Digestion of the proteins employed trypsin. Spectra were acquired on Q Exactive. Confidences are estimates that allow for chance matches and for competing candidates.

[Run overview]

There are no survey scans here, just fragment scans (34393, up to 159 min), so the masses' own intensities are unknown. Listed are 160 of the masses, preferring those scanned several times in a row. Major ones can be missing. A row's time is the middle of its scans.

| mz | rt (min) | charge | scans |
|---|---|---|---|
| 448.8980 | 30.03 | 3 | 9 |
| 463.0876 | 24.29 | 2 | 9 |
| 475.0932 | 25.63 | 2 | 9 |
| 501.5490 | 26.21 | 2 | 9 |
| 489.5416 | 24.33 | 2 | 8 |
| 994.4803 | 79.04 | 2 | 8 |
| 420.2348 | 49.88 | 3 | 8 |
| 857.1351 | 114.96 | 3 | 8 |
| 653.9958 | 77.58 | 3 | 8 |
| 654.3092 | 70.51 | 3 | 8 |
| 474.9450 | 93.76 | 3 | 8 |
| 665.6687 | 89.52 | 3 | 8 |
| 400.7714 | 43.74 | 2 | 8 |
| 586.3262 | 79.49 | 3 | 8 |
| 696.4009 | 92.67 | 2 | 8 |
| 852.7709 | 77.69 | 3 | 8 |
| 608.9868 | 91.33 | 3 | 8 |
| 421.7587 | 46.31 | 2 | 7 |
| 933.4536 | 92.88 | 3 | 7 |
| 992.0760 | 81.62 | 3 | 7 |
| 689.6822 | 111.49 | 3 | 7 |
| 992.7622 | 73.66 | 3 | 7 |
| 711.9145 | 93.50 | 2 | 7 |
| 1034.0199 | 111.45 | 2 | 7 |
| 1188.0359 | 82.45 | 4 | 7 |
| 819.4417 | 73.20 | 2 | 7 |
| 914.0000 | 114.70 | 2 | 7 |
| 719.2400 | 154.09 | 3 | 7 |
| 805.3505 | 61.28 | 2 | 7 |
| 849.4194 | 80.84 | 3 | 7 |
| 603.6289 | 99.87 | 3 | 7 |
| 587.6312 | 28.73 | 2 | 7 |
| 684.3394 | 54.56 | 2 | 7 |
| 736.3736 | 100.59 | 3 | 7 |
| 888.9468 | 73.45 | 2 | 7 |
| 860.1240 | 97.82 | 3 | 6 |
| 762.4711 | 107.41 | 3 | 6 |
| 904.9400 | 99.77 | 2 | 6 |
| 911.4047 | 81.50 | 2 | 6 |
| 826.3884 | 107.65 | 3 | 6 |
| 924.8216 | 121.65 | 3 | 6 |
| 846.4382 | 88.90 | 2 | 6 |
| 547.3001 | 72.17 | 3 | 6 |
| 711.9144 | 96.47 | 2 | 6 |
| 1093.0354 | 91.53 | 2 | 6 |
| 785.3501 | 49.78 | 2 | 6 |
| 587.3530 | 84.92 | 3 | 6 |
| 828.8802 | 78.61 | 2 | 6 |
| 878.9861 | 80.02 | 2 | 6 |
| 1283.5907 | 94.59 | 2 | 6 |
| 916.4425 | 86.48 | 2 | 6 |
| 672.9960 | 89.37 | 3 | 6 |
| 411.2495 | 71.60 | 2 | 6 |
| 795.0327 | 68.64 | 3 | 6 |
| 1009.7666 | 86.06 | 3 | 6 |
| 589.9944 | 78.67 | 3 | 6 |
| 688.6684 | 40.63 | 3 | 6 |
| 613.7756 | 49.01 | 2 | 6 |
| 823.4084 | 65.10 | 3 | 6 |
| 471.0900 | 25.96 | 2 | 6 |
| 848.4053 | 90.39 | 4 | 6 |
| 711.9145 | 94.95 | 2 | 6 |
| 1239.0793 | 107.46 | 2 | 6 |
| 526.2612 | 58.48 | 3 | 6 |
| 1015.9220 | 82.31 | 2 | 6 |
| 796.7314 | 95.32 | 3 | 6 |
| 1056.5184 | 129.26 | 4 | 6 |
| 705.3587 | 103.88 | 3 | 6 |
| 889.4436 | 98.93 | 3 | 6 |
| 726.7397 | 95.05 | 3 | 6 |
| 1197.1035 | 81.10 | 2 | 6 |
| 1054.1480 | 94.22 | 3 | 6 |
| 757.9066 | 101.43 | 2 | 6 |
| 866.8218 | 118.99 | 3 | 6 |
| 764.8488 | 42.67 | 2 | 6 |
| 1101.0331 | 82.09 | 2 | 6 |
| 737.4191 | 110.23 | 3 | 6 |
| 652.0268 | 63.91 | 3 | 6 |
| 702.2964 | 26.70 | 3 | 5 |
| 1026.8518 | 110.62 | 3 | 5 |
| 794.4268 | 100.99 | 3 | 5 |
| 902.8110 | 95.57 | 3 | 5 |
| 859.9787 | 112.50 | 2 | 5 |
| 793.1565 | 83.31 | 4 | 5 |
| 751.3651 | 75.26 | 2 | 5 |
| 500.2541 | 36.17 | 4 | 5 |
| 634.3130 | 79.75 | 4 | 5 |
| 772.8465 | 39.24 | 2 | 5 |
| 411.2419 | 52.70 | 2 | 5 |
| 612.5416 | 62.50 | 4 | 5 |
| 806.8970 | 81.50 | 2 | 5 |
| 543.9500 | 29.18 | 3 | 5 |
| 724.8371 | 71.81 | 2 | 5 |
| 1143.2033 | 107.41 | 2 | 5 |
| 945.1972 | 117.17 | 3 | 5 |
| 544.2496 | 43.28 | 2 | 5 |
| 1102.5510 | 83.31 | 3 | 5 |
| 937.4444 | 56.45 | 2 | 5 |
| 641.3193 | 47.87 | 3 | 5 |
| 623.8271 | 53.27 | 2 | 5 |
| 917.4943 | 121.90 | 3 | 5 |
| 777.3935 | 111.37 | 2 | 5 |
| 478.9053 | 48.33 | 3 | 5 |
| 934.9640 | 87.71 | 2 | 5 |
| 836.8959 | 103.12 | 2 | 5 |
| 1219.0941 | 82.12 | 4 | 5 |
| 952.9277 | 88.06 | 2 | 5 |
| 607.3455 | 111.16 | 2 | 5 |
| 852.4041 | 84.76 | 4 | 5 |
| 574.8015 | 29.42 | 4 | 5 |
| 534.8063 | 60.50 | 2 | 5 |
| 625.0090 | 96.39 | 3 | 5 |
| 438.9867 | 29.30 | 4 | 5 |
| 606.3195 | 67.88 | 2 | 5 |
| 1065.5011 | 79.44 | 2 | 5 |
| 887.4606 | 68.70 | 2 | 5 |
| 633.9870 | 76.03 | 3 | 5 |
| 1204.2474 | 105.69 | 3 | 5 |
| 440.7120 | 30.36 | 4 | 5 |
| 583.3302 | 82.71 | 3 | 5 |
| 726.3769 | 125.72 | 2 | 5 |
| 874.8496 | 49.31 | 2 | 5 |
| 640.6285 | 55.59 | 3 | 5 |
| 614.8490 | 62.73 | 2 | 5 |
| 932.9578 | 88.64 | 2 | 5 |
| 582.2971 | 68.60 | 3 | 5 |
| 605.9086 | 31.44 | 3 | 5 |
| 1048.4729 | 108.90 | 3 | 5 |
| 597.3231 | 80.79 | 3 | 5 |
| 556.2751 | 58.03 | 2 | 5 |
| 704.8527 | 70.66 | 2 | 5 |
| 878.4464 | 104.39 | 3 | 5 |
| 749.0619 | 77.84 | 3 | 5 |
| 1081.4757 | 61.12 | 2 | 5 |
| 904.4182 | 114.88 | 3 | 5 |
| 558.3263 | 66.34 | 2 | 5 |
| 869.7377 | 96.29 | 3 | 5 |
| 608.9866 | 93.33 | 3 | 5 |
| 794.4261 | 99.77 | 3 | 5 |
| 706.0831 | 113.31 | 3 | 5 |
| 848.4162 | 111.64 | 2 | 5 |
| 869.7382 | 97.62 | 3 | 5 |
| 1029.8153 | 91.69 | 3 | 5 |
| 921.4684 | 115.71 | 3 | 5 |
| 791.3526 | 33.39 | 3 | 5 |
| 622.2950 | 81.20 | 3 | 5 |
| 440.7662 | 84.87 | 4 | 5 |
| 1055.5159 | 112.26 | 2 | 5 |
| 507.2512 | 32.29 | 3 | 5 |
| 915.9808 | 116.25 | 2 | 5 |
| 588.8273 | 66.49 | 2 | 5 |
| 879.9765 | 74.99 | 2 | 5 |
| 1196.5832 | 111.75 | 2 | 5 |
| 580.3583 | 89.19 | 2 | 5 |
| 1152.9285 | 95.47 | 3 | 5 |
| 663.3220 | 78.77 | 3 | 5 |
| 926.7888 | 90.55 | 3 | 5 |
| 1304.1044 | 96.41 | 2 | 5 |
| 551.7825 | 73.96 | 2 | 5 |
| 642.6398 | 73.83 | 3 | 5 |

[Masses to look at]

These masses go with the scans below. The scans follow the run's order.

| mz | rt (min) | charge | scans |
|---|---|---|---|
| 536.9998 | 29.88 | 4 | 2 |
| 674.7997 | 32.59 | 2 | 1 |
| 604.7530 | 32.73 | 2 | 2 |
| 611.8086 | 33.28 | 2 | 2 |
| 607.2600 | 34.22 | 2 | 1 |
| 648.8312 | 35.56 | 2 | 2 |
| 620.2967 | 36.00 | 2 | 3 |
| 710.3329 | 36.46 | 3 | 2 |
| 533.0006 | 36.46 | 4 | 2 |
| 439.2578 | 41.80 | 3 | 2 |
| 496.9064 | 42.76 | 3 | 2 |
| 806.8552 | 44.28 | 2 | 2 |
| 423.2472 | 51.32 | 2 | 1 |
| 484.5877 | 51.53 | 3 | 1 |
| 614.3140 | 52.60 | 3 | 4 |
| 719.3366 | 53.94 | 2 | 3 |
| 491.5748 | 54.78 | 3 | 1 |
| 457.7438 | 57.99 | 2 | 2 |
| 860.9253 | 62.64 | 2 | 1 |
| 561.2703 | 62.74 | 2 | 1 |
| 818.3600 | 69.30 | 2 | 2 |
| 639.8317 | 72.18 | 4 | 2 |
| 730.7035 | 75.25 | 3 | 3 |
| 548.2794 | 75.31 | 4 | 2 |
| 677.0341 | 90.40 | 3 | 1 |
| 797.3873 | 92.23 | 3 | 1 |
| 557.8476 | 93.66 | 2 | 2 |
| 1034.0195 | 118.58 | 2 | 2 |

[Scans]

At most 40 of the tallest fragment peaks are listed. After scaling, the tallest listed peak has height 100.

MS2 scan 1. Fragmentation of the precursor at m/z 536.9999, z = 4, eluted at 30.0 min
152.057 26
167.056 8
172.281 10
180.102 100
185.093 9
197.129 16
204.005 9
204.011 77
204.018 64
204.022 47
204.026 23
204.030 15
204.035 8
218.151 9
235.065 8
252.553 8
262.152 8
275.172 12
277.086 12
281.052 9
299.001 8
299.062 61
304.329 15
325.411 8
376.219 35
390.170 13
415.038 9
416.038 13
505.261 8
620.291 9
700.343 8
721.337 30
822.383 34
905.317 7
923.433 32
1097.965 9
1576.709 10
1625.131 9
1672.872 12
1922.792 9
Assignments:
  218.151 y2+
  275.172 y3+
  376.219 y4+
  505.261 y5+
  620.291 y6+
  721.337 y7+
  822.383 y8+
  923.433 y9+
  390.170 b3+
  180.102 y4-NH3++
  197.129 b2-CH4SO+
Likeliest peptide: LM[Oxidation]ELHGEGTTHTTTDETGAK
P(correct): 90%

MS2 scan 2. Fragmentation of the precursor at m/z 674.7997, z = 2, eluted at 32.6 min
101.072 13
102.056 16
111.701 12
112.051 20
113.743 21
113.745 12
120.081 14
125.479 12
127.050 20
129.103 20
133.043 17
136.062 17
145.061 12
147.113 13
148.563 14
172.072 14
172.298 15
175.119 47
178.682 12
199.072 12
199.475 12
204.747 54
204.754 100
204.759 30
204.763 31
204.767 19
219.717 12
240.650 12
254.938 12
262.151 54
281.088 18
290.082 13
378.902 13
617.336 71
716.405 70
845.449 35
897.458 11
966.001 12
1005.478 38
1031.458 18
Assignments:
  175.119 y1+
  262.151 y2+
  617.336 y5+
  716.405 y6+
  845.449 y7+
  1005.478 y8+
  145.061 a2+
  101.072 immonium Q
  102.056 immonium E
  133.043 immonium C(cam)
Likeliest peptide: GDGNC[Carbamidomethyl]EVNQISR
P(correct): 99%

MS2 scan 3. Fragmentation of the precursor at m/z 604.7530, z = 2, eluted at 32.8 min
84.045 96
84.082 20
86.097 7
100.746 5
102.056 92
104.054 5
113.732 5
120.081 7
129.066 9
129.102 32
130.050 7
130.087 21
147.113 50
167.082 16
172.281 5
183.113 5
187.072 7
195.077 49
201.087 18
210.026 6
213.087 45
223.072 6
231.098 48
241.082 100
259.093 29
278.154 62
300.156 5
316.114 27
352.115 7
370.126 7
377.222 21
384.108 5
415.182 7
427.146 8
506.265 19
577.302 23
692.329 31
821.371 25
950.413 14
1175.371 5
Assignments:
  147.113 y1+
  278.154 y2+
  377.222 y3+
  506.265 y4+
  577.302 y5+
  692.329 y6+
  821.371 y7+
  950.413 y8+
  259.093 b2+
  129.102 y1-H2O+
  130.087 y1-NH3+
  241.082 b2-H2O+
  370.126 b3-H2O+
  102.056 a1+
  231.098 a2+
  187.072 int DA
  201.087 int AE
  300.156 int AEV
  316.114 int EDA
  415.182 int DAEV
  84.045 immonium E-H2O
  84.082 immonium K-NH3
  104.054 immonium M
Likeliest peptide: EEEEDAEVMK
P(correct): 99%

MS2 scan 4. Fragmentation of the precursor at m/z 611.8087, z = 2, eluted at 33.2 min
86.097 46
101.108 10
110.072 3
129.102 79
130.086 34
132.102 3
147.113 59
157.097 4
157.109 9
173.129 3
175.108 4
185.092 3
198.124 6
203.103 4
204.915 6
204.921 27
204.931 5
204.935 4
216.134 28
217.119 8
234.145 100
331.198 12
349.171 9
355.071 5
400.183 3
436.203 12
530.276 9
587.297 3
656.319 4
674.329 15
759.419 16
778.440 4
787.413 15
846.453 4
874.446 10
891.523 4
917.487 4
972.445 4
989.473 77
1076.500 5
Assignments:
  147.113 y1+
  234.145 y2+
  349.171 y3+
  436.203 y4+
  530.276 b4+
  587.297 b5+
  674.329 b6+
  787.413 b7+
  874.446 b8+
  989.473 b9+
  1076.500 b10+
  129.102 y1-H2O+
  130.086 y1-NH3+
  216.134 y2-H2O+
  217.119 y2-NH3+
  656.319 b6-H2O+
  972.445 b9-NH3+
  759.419 a7+
  846.453 a8+
  86.097 immonium L/I
  101.108 immonium K
Likeliest peptide: RLMEGSISN[Deamidated]SK
P(correct): 99%

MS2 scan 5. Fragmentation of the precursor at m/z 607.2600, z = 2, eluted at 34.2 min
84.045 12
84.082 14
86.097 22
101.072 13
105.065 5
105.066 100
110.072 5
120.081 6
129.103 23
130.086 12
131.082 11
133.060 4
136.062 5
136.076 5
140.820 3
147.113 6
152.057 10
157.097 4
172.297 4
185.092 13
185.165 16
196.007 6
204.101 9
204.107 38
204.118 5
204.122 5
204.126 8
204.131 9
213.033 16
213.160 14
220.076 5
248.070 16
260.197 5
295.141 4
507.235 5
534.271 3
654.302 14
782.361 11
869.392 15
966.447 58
Assignments:
  507.235 y4+
  654.302 y5+
  782.361 y6+
  869.392 y7+
  966.447 y8+
  248.070 b2+
  220.076 a2+
  84.045 immonium Q-NH3
  101.072 immonium Q
  120.081 immonium F
Likeliest peptide: SC[Carbamidomethyl]PSQFTC[Carbamidomethyl]AR
P(correct): 99%

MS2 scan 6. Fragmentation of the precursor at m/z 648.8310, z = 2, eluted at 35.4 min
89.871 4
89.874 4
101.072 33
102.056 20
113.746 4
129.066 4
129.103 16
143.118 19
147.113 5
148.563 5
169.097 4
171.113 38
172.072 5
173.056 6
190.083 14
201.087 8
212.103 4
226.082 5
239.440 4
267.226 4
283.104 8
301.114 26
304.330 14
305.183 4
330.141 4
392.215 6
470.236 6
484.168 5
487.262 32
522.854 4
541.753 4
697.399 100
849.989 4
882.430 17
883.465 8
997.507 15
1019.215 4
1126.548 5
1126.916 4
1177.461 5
Assignments: nothing assigned
Likeliest peptide: none found

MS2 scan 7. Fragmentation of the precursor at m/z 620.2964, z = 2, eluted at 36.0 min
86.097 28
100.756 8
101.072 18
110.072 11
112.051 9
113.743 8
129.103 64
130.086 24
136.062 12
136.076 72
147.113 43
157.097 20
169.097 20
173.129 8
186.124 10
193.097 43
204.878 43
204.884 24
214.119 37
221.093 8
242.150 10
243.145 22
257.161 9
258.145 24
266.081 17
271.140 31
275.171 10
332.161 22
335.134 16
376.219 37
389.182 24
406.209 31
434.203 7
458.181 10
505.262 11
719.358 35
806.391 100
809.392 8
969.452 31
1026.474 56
Assignments:
  147.113 y1+
  275.171 y2+
  376.219 y3+
  505.262 y4+
  719.358 y6+
  806.391 y7+
  969.452 y8+
  1026.474 y9+
  214.119 b3+
  271.140 b4+
  434.203 b5+
  129.103 y1-H2O+
  130.086 y1-NH3+
  257.161 y2-H2O+
  258.145 y2-NH3+
  186.124 a3+
  243.145 a4+
  406.209 a5+
  157.097 int GV
  193.097 int GY-CO
  221.093 int GY
  101.072 immonium Q
  136.076 immonium Y
Likeliest peptide: GGVGYSVDETQK
P(correct): 75%

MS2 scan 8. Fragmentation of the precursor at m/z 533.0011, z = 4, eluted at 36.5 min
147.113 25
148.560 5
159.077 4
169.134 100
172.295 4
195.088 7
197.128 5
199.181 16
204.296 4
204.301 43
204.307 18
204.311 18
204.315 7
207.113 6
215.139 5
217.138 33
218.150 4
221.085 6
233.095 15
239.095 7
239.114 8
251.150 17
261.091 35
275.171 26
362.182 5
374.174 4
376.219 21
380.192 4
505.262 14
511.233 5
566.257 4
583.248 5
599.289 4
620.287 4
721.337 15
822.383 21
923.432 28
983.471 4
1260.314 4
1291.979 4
Compared with scan 1, the neutral mass is about 16.00 Da lighter. Recurring here: that scan's y2+, y3+, y4+, y5+, y6+, y7+, y8+ and y9+. Shifted by that mass: scan 1's b3+ to 374.174.
Assignments:
  147.113 y1+
  218.150 y2+
  275.171 y3+
  376.219 y4+
  505.262 y5+
  620.287 y6+
  721.337 y7+
  822.383 y8+
  923.432 y9+
  374.174 b3+
  217.138 a2+
  362.182 int ELH-H2O
  380.192 int ELH
  511.233 int MELH
Likeliest peptide: LMELHGEGTTHTTTDETGAK
P(correct): 99%

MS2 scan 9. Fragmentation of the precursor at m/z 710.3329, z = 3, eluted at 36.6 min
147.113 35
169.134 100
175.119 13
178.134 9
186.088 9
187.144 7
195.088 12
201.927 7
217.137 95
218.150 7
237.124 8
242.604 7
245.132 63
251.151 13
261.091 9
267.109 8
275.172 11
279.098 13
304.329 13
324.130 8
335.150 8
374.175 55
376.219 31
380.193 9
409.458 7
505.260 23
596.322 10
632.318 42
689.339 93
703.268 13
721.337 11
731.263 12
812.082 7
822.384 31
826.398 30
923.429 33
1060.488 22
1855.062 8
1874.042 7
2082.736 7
Same neutral mass as scan 8, at another charge and at about the same time. The peaks in common include that scan's y1+, y2+, y3+, y4+, y5+, y7+, y8+ and y9+.
Assignments:
  147.113 y1+
  218.150 y2+
  275.172 y3+
  376.219 y4+
  505.260 y5+
  721.337 y7+
  822.384 y8+
  923.429 y9+
  1060.488 y10+
  245.132 b2+
  374.175 b3+
  217.137 a2+
  195.088 int HG
  251.151 int LH
  261.091 int ME
  324.130 int HGE
  380.193 int ELH
Likeliest peptide: LMELHGEGTTHTTTDETGAK
P(correct): 99%

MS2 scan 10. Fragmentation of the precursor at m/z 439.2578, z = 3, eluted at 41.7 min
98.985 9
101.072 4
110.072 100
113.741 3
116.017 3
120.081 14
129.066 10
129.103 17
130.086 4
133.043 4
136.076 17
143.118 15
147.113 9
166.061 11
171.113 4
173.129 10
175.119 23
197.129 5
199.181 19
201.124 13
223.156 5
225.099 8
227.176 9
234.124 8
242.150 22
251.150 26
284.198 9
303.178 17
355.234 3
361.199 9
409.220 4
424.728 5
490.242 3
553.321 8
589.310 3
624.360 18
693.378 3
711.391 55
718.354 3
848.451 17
Assignments:
  175.119 y1+
  303.178 y3+
  553.321 y5+
  624.360 y6+
  711.391 y7+
  848.451 y8+
  424.728 y8++
  129.066 b2+
  242.150 b3+
  355.234 b4+
  693.378 y7-H2O+
  101.072 a2+
  143.118 int GI-CO
  171.113 int GI
  199.181 int IL-CO
  223.156 int LH-CO
  225.099 int HS
  227.176 int IL
  251.150 int LH
  284.198 int GIL
  409.220 int LHSA
  110.072 immonium H
Likeliest peptide: AGILLHSAIHGAR
P(correct): 99%

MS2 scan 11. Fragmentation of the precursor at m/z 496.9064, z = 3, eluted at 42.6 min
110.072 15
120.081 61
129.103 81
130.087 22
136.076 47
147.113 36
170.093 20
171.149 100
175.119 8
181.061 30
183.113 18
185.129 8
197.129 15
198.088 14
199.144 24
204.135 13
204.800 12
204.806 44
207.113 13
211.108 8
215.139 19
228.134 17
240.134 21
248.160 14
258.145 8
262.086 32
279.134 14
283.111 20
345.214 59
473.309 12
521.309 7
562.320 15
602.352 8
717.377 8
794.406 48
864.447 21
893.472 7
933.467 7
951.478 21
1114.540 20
Assignments:
  147.113 y1+
  248.160 y2+
  345.214 y3+
  473.309 y4+
  602.352 y5+
  717.377 y6+
  864.447 y7+
  951.478 y8+
  1114.540 y9+
  228.134 b2+
  129.103 y1-H2O+
  130.087 y1-NH3+
  933.467 y8-H2O+
  211.108 b2-NH3+
  120.081 immonium F
  136.076 immonium Y
Likeliest peptide: INM[Oxidation]YSFDEKPTK
P(correct): 99%

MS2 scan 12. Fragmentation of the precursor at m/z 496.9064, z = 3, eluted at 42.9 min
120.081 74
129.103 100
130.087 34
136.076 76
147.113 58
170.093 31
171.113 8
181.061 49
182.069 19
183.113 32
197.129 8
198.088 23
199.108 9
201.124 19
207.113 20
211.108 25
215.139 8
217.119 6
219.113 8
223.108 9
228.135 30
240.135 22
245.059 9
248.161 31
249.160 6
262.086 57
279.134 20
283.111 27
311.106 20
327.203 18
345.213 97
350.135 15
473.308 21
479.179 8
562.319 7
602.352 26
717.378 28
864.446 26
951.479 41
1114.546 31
Same precursor as scan 11 and at about the same time. The peaks in common include scan 11's y2+, y3+, y4+, y5+, y6+, y7+, y8+ and y9+.
Assignments:
  147.113 y1+
  248.161 y2+
  345.213 y3+
  473.308 y4+
  602.352 y5+
  717.378 y6+
  864.446 y7+
  951.479 y8+
  1114.546 y9+
  228.135 b2+
  129.103 y1-H2O+
  130.087 y1-NH3+
  327.203 y3-H2O+
  211.108 b2-NH3+
  171.113 int PT-CO
  199.108 int PT
  262.086 int NM[Oxidation]
  283.111 int M[Oxidation]Y-CO
  311.106 int M[Oxidation]Y
  350.135 int SFD
  479.179 int SFDE
  120.081 immonium F
  136.076 immonium Y
Likeliest peptide: INM[Oxidation]YSFDEKPTK
P(correct): 99%

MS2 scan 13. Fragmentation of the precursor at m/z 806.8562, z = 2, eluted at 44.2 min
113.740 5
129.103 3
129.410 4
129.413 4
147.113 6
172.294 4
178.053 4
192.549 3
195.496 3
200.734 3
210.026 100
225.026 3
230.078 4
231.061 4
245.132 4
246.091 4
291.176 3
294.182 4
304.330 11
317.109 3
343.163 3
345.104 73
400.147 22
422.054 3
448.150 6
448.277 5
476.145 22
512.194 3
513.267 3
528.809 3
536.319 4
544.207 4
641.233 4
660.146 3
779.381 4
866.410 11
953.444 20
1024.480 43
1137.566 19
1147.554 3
Assignments:
  147.113 y1+
  448.277 y4+
  779.381 y7+
  866.410 y8+
  953.444 y9+
  1024.480 y10+
  1137.566 y11+
  231.061 b2+
  345.104 b3+
  476.145 b4+
  129.103 y1-H2O+
  317.109 a3+
  448.150 a4+
  230.078 int DN
  245.132 int MI
  246.091 int NM
Likeliest peptide: DDNMIASSSEDTTVK
P(correct): 99%

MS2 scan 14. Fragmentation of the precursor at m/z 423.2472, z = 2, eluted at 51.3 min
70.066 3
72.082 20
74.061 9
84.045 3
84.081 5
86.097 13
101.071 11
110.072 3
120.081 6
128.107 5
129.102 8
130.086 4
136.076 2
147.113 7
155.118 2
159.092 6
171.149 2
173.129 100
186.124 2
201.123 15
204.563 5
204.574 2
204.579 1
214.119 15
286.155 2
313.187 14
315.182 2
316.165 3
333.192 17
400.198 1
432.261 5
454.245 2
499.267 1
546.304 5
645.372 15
Assignments:
  147.113 y1+
  333.192 y2+
  432.261 y3+
  546.304 y4+
  645.372 y5+
  201.123 b2+
  129.102 y1-H2O+
  130.086 y1-NH3+
  315.182 y2-H2O+
  316.165 y2-NH3+
  74.061 a1+
  173.129 a2+
  186.124 int VN-CO
  214.119 int VN
  286.155 int VW
  313.187 int VVN
  400.198 int NVW
  499.267 int VNVW
  72.082 immonium V
  84.081 immonium K-NH3
  159.092 immonium W
Likeliest peptide: TVVNVWK
P(correct): 95%

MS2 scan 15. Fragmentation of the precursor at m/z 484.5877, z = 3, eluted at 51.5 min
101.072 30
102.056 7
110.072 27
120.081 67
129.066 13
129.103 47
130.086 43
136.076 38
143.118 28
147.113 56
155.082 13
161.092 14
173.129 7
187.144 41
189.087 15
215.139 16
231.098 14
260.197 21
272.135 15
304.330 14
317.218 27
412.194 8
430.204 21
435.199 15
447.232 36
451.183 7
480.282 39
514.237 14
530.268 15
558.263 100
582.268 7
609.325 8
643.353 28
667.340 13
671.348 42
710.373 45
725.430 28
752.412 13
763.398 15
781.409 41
Assignments:
  147.113 y1+
  260.197 y2+
  317.218 y3+
  480.282 y4+
  609.325 y5+
  710.373 y6+
  781.409 y7+
  272.135 b2+
  430.204 b4+
  558.263 b5+
  671.348 b6+
  129.103 y1-H2O+
  130.086 y1-NH3+
  763.398 y7-H2O+
  412.194 b4-H2O+
  530.268 a5+
  643.353 a6+
  231.098 int TE
  451.183 int TEYG
  101.072 immonium Q
  102.056 immonium E
  136.076 immonium Y
Likeliest peptide: DRGTQLATEYGIK
P(correct): 99%

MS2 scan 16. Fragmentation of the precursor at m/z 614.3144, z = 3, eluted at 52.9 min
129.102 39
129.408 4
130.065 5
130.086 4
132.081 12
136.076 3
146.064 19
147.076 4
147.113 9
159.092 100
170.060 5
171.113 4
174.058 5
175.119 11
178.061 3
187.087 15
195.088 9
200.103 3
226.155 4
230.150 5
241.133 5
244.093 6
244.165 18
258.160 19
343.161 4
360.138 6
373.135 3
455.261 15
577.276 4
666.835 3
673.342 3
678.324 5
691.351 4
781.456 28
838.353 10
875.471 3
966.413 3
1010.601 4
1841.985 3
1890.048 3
Assignments: nothing assigned
Likeliest peptide: no peptide assigned

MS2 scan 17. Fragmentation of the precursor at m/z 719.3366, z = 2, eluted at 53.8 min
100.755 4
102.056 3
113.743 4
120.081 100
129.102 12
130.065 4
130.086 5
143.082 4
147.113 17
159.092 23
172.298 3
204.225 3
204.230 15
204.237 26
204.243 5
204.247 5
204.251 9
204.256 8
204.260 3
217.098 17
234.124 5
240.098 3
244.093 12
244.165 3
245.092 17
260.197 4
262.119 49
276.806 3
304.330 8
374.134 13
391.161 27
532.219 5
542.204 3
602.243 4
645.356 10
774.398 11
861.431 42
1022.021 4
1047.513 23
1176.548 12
Assignments:
  147.113 y1+
  260.197 y2+
  645.356 y5+
  774.398 y6+
  861.431 y7+
  1047.513 y8+
  1176.548 y9+
  262.119 b2+
  391.161 b3+
  129.102 y1-H2O+
  130.086 y1-NH3+
  245.092 b2-NH3+
  374.134 b3-NH3+
  234.124 a2+
  244.093 int NE
  102.056 immonium E
  120.081 immonium F
  159.092 immonium W
Likeliest peptide: FNEWSEEQQIK
P(correct): 99%

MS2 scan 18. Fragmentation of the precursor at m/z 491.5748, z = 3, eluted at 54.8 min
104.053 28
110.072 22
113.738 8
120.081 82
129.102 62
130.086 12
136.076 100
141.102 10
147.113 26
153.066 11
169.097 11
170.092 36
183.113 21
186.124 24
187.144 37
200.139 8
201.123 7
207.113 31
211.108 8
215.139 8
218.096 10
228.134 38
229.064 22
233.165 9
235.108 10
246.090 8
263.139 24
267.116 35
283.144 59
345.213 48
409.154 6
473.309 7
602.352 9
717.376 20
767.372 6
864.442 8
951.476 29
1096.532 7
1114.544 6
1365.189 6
Compared with scan 11, this peptide measures about 15.99 Da lighter. Shared peaks include scan 11's y1+, y3+, y4+, y5+, y6+, y7+, y8+ and y9+.
Assignments:
  147.113 y1+
  345.213 y3+
  473.309 y4+
  602.352 y5+
  717.376 y6+
  864.442 y7+
  951.476 y8+
  1114.544 y9+
  228.134 b2+
  129.102 y1-H2O+
  130.086 y1-NH3+
  1096.532 y9-H2O+
  211.108 b2-NH3+
  200.139 a2+
  207.113 int SF-CO
  218.096 int NM-CO
  235.108 int SF
  246.090 int NM
  409.154 int NMY
  104.053 immonium M
  120.081 immonium F
  136.076 immonium Y
Likeliest peptide: INMYSFDEKPTK
P(correct): 99%

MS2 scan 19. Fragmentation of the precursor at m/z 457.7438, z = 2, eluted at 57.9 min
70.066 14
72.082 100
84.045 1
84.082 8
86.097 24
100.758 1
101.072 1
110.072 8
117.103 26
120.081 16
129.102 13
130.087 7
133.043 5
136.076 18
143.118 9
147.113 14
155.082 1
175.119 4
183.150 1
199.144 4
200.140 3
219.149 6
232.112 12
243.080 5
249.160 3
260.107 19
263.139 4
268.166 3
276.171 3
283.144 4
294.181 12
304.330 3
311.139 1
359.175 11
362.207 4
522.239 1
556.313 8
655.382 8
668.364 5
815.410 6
Assignments:
  147.113 y1+
  294.181 y2+
  556.313 y4+
  655.382 y5+
  815.410 y6+
  260.107 b2+
  359.175 b3+
  129.102 y1-H2O+
  130.087 y1-NH3+
  276.171 y2-H2O+
  232.112 a2+
  199.144 int VV
  263.139 int VY
  283.144 int YF-CO
  311.139 int YF
  362.207 int VVY
  522.239 int C[Carbamidomethyl]VVY
  72.082 immonium V
  84.082 immonium K-NH3
  120.081 immonium F
  133.043 immonium C(cam)
  136.076 immonium Y
Likeliest peptide: VC[Carbamidomethyl]VVYFK
P(correct): 99%

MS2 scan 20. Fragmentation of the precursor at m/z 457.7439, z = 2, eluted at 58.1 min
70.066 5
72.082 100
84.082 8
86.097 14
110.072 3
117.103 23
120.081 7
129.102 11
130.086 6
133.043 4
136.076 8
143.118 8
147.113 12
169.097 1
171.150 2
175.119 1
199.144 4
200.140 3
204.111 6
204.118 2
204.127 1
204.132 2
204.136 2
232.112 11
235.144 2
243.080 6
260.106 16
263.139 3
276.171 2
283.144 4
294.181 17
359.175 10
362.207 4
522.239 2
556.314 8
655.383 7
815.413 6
The same precursor as scan 19 and at about the same time. Shared peaks include scan 19's b2+, b3+, y1+, y2+, y4+, y5+ and y6+.
Assignments:
  147.113 y1+
  294.181 y2+
  556.314 y4+
  655.383 y5+
  815.413 y6+
  260.106 b2+
  359.175 b3+
  129.102 y1-H2O+
  130.086 y1-NH3+
  276.171 y2-H2O+
  232.112 a2+
  171.150 int VV-CO
  199.144 int VV
  235.144 int VY-CO
  263.139 int VY
  362.207 int VVY
  522.239 int C[Carbamidomethyl]VVY
  72.082 immonium V
  84.082 immonium K-NH3
  120.081 immonium F
  133.043 immonium C(cam)
  136.076 immonium Y
Likeliest peptide: VC[Carbamidomethyl]VVYFK
P(correct): 99%

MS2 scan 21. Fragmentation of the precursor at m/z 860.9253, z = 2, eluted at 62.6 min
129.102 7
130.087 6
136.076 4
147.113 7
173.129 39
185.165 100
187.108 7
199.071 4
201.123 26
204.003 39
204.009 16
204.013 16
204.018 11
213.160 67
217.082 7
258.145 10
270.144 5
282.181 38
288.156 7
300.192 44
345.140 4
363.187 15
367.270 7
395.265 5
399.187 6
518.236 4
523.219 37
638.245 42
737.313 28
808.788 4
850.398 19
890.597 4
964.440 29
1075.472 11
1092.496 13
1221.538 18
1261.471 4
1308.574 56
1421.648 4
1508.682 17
Assignments:
  147.113 y1+
  363.187 y3+
  523.219 y4+
  638.245 y5+
  737.313 y6+
  850.398 y7+
  964.440 y8+
  1092.496 y9+
  1221.538 y10+
  1308.574 y11+
  1421.648 y12+
  1508.682 y13+
  213.160 b2+
  300.192 b3+
  129.102 y1-H2O+
  130.087 y1-NH3+
  258.145 y2-H2O+
  1075.472 y9-NH3+
  282.181 b3-H2O+
  395.265 b4-H2O+
  185.165 a2+
  173.129 int SL-CO
  187.108 int VS
  199.071 int SE-H2O
  201.123 int SL
  217.082 int SE
  270.144 int SLS-H2O
  288.156 int SLS
  345.140 int SEQ
Likeliest peptide: LVSLSEQNLVDC[Carbamidomethyl]SEK
P(correct): 99%

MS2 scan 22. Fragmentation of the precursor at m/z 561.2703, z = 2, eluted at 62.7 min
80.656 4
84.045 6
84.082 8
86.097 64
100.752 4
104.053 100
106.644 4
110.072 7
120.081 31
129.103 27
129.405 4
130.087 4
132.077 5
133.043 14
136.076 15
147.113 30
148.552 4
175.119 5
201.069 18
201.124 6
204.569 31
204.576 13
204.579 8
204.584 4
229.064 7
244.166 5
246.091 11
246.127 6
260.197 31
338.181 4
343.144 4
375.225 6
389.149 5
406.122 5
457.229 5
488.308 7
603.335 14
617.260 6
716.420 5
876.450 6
Assignments:
  147.113 y1+
  260.197 y2+
  375.225 y3+
  488.308 y4+
  603.335 y5+
  716.420 y6+
  876.450 y7+
  246.091 b2+
  406.122 b3+
  129.103 y1-H2O+
  130.087 y1-NH3+
  229.064 b2-NH3+
  389.149 int C[Carbamidomethyl]LD
  457.229 int LDID
  84.082 immonium K-NH3
  86.097 immonium L/I
  104.053 immonium M
  133.043 immonium C(cam)
Likeliest peptide: MNC[Carbamidomethyl]LDIDIK
P(correct): 99%

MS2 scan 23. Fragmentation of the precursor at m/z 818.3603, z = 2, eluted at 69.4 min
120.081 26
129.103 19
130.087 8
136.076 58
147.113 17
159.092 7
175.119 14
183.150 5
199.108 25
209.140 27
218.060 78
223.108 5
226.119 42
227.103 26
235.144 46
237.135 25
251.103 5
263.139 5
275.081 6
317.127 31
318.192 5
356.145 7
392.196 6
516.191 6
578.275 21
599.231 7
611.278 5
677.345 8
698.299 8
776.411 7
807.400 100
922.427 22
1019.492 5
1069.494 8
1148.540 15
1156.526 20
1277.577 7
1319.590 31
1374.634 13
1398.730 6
Assignments:
  175.119 y1+
  611.278 y5+
  807.400 y7+
  922.427 y8+
  1069.494 y9+
  1156.526 y10+
  1319.590 y11+
  218.060 b2+
  317.127 b3+
  223.108 int YS-CO
  235.144 int VY-CO
  251.103 int YS
  263.139 int VY
  120.081 immonium F
  136.076 immonium Y
Likeliest peptide: GC[Carbamidomethyl]VYSFDPVGSYER
P(correct): 99%

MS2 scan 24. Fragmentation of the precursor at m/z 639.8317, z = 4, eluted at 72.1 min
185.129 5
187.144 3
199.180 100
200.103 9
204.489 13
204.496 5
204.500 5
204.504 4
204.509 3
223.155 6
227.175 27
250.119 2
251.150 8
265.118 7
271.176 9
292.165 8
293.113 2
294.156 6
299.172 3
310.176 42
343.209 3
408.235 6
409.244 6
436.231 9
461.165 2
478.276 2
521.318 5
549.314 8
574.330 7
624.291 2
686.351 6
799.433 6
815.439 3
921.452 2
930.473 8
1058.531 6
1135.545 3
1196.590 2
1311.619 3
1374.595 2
Assignments:
  310.176 y2+
  409.244 y3+
  686.351 y5+
  799.433 y6+
  930.473 y7+
  1058.531 y8+
  227.175 b2+
  292.165 y2-H2O+
  1196.590 b22-H2O++
  199.180 a2+
  185.129 int LA
  200.103 int AAG
  223.155 int HL-CO
  251.150 int HL
  294.156 int GVH
  299.172 int AAGV
Likeliest peptide: LLAAGVHLGSNNVDHQMLNYVYK
P(correct): 90%

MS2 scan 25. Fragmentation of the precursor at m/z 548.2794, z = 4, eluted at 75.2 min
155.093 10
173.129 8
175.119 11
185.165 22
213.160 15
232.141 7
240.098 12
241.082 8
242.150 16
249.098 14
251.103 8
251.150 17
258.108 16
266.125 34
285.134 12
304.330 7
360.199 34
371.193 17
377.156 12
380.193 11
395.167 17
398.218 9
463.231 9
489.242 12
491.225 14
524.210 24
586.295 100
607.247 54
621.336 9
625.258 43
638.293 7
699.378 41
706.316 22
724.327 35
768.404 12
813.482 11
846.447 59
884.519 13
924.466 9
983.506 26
Assignments:
  175.119 y1+
  232.141 y2+
  360.199 y3+
  489.242 y4+
  586.295 y5+
  699.378 y6+
  846.447 y7+
  983.506 y8+
  266.125 b2+
  395.167 b3+
  524.210 b4+
  625.258 b5+
  724.327 b6+
  285.134 y5-NH3++
  249.098 b2-NH3+
  377.156 b3-H2O+
  607.247 b5-H2O+
  706.316 b6-H2O+
  185.165 int VI-CO
  213.160 int VI
  240.098 int QE-H2O
  242.150 int IQ
  251.150 int LH
  258.108 int QE
  371.193 int IQE
  380.193 int ELH
  398.218 int LHF
Likeliest peptide: HQEETVIQELHFLPEQGR
P(correct): 99%

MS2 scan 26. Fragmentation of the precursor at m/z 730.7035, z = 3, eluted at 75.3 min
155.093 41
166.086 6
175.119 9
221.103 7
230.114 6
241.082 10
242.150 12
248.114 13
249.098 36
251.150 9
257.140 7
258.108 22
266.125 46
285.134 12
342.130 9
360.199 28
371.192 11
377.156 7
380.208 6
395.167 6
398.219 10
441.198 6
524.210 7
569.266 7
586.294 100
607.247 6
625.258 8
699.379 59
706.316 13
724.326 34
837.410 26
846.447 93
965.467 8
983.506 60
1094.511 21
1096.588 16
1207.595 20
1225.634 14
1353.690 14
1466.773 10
Same neutral mass as scan 25, at another charge and at about the same time. The peaks in common include that scan's b5+, b6+, y1+, y3+, y5+, y6+, y7+ and y8+.
Assignments:
  175.119 y1+
  360.199 y3+
  586.294 y5+
  699.379 y6+
  846.447 y7+
  983.506 y8+
  1096.588 y9+
  1225.634 y10+
  1353.690 y11+
  1466.773 y12+
  266.125 b2+
  395.167 b3+
  524.210 b4+
  625.258 b5+
  724.326 b6+
  837.410 b7+
  965.467 b8+
  1094.511 b9+
  1207.595 b10+
  569.266 y5-NH3+
  285.134 y5-NH3++
  248.114 b2-H2O+
  249.098 b2-NH3+
  377.156 b3-H2O+
  607.247 b5-H2O+
  706.316 b6-H2O+
  230.114 int QE-CO
  242.150 int IQ
  251.150 int LH
  258.108 int QE
  371.192 int IQE
  398.219 int LHF
Likeliest peptide: HQEETVIQELHFLPEQGR
P(correct): 99%

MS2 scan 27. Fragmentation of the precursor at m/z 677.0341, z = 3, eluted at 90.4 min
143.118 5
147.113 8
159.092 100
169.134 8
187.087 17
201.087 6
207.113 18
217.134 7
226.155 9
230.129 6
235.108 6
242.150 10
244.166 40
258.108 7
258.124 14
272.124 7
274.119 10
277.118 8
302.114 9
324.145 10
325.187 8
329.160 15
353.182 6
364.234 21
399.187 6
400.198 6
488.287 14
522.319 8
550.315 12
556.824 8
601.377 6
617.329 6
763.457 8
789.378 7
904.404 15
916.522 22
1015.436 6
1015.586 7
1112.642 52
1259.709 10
Assignments:
  147.113 y1+
  601.377 y5+
  916.522 y8+
  1015.586 y9+
  1112.642 y10+
  556.824 y10++
  1259.709 y11+
  329.160 b3+
  400.198 b4+
  201.087 int AE
  230.129 int AW-CO
  242.150 int AGL
  258.108 int EAG
  258.124 int AW
  272.124 int AEA
  399.187 int PVSD
  159.092 immonium W
Likeliest peptide: AAWAEAGLFPVSDLANLRK
P(correct): 90%

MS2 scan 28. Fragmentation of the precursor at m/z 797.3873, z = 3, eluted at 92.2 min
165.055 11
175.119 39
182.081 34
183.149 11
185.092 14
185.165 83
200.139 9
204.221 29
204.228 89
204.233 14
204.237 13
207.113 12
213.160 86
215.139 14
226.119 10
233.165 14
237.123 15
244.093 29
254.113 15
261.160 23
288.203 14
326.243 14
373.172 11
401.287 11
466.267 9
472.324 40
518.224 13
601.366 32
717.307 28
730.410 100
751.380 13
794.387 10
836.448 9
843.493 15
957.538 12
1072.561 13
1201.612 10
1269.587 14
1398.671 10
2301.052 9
Assignments: nothing assigned
Likeliest peptide: no reliable match

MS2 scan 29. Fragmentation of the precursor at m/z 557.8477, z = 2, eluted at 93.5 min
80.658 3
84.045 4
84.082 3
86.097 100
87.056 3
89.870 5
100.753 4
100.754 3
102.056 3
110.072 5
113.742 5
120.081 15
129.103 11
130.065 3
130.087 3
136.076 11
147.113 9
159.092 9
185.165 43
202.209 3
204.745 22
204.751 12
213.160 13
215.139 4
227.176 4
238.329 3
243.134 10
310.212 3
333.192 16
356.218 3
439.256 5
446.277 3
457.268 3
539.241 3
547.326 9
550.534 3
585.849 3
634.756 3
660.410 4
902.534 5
Assignments:
  147.113 y1+
  333.192 y2+
  446.277 y3+
  547.326 y4+
  660.410 y5+
  902.534 y7+
  213.160 b2+
  129.103 y1-H2O+
  130.087 y1-NH3+
  185.165 a2+
  215.139 int IT
  227.176 int LI
  243.134 int LE
  356.218 int LEL
  457.268 int ELIT
  84.045 immonium E-H2O
  84.082 immonium K-NH3
  86.097 immonium L/I
  102.056 immonium E
  159.092 immonium W
Likeliest peptide: VLELITIWK
P(correct): 99%

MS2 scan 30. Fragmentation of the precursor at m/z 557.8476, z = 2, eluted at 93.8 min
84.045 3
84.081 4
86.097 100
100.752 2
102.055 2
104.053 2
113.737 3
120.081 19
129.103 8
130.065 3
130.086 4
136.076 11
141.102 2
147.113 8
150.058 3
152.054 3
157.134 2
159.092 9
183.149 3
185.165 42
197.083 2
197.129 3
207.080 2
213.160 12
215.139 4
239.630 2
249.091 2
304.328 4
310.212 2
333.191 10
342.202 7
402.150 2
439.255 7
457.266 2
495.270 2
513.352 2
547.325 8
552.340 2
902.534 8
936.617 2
Same precursor as scan 29 and at about the same time. Shared peaks include that scan's b2+, y1+, y2+, y4+ and y7+.
Assignments:
  147.113 y1+
  333.191 y2+
  547.325 y4+
  902.534 y7+
  213.160 b2+
  342.202 b3+
  129.103 y1-H2O+
  130.086 y1-NH3+
  185.165 a2+
  197.129 int IT-H2O
  215.139 int IT
  457.266 int ELIT
  84.045 immonium E-H2O
  84.081 immonium K-NH3
  86.097 immonium L/I
  102.055 immonium E
  159.092 immonium W
Likeliest peptide: VLELITIWK
P(correct): 95%

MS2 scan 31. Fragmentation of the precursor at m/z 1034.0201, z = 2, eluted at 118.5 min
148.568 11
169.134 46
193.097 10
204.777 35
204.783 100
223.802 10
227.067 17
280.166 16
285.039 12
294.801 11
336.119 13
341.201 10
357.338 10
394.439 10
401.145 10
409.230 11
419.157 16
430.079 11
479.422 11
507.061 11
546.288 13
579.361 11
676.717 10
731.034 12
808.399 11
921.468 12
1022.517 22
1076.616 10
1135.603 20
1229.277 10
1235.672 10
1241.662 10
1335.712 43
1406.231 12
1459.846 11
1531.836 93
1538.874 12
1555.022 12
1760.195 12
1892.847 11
Assignments:
  546.288 y4+
  921.468 y7+
  1022.517 y8+
  1135.603 y9+
  1335.712 y11+
  1531.836 y13+
  227.067 b2-H2O+
  336.119 int DGY
Likeliest peptide: EDGYAPVTVITFLDELER
P(correct): 90%

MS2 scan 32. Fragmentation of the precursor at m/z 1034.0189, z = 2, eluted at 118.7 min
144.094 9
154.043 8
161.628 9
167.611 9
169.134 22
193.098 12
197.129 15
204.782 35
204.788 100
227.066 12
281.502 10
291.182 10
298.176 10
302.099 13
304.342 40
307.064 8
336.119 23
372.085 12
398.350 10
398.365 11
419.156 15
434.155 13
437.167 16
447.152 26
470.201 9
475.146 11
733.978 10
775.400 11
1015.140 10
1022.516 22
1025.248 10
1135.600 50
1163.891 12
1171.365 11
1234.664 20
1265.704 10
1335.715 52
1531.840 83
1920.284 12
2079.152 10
Same precursor as scan 31 and at about the same time. Recurring here: scan 31's y8+, y9+, y11+ and y13+.
Assignments:
  1022.516 y8+
  1135.600 y9+
  1234.664 y10+
  1335.715 y11+
  1531.840 y13+
  302.099 b3+
  227.066 b2-H2O+
  447.152 b4-H2O+
  298.176 int PVT
  336.119 int DGY
Likeliest peptide: EDGYAPVTVITFLDELER
P(correct): 90%

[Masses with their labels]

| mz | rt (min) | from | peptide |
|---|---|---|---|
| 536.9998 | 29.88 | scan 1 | LM[Oxidation]ELHGEGTTHTTTDETGAK |
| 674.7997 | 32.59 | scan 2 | GDGNC[Carbamidomethyl]EVNQISR |
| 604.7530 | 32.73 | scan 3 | EEEEDAEVMK |
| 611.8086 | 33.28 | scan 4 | RLMEGSISN[Deamidated]SK |
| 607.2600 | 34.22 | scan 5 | SC[Carbamidomethyl]PSQFTC[Carbamidomethyl]AR |
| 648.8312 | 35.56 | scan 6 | unassigned |
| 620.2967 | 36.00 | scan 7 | GGVGYSVDETQK (uncertain) |
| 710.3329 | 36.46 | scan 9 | LMELHGEGTTHTTTDETGAK |
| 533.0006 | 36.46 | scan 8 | LMELHGEGTTHTTTDETGAK |
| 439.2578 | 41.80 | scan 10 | AGILLHSAIHGAR |
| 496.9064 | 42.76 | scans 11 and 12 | INM[Oxidation]YSFDEKPTK |
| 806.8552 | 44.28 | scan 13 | DDNMIASSSEDTTVK |
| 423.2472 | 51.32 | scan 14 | TVVNVWK |
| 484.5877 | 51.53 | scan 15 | DRGTQLATEYGIK |
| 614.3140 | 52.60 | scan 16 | unassigned |
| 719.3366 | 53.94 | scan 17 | FNEWSEEQQIK |
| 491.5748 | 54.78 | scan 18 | INMYSFDEKPTK |
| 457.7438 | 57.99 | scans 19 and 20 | VC[Carbamidomethyl]VVYFK |
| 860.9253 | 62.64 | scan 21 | LVSLSEQNLVDC[Carbamidomethyl]SEK |
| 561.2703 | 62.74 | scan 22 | MNC[Carbamidomethyl]LDIDIK |
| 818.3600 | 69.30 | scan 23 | GC[Carbamidomethyl]VYSFDPVGSYER |
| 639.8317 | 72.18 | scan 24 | LLAAGVHLGSNNVDHQMLNYVYK |
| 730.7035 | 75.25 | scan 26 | HQEETVIQELHFLPEQGR |
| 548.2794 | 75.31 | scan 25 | HQEETVIQELHFLPEQGR |
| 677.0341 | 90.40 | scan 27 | AAWAEAGLFPVSDLANLRK |
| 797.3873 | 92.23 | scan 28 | unassigned |
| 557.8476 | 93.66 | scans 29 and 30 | VLELITIWK |
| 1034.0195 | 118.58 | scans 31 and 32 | EDGYAPVTVITFLDELER |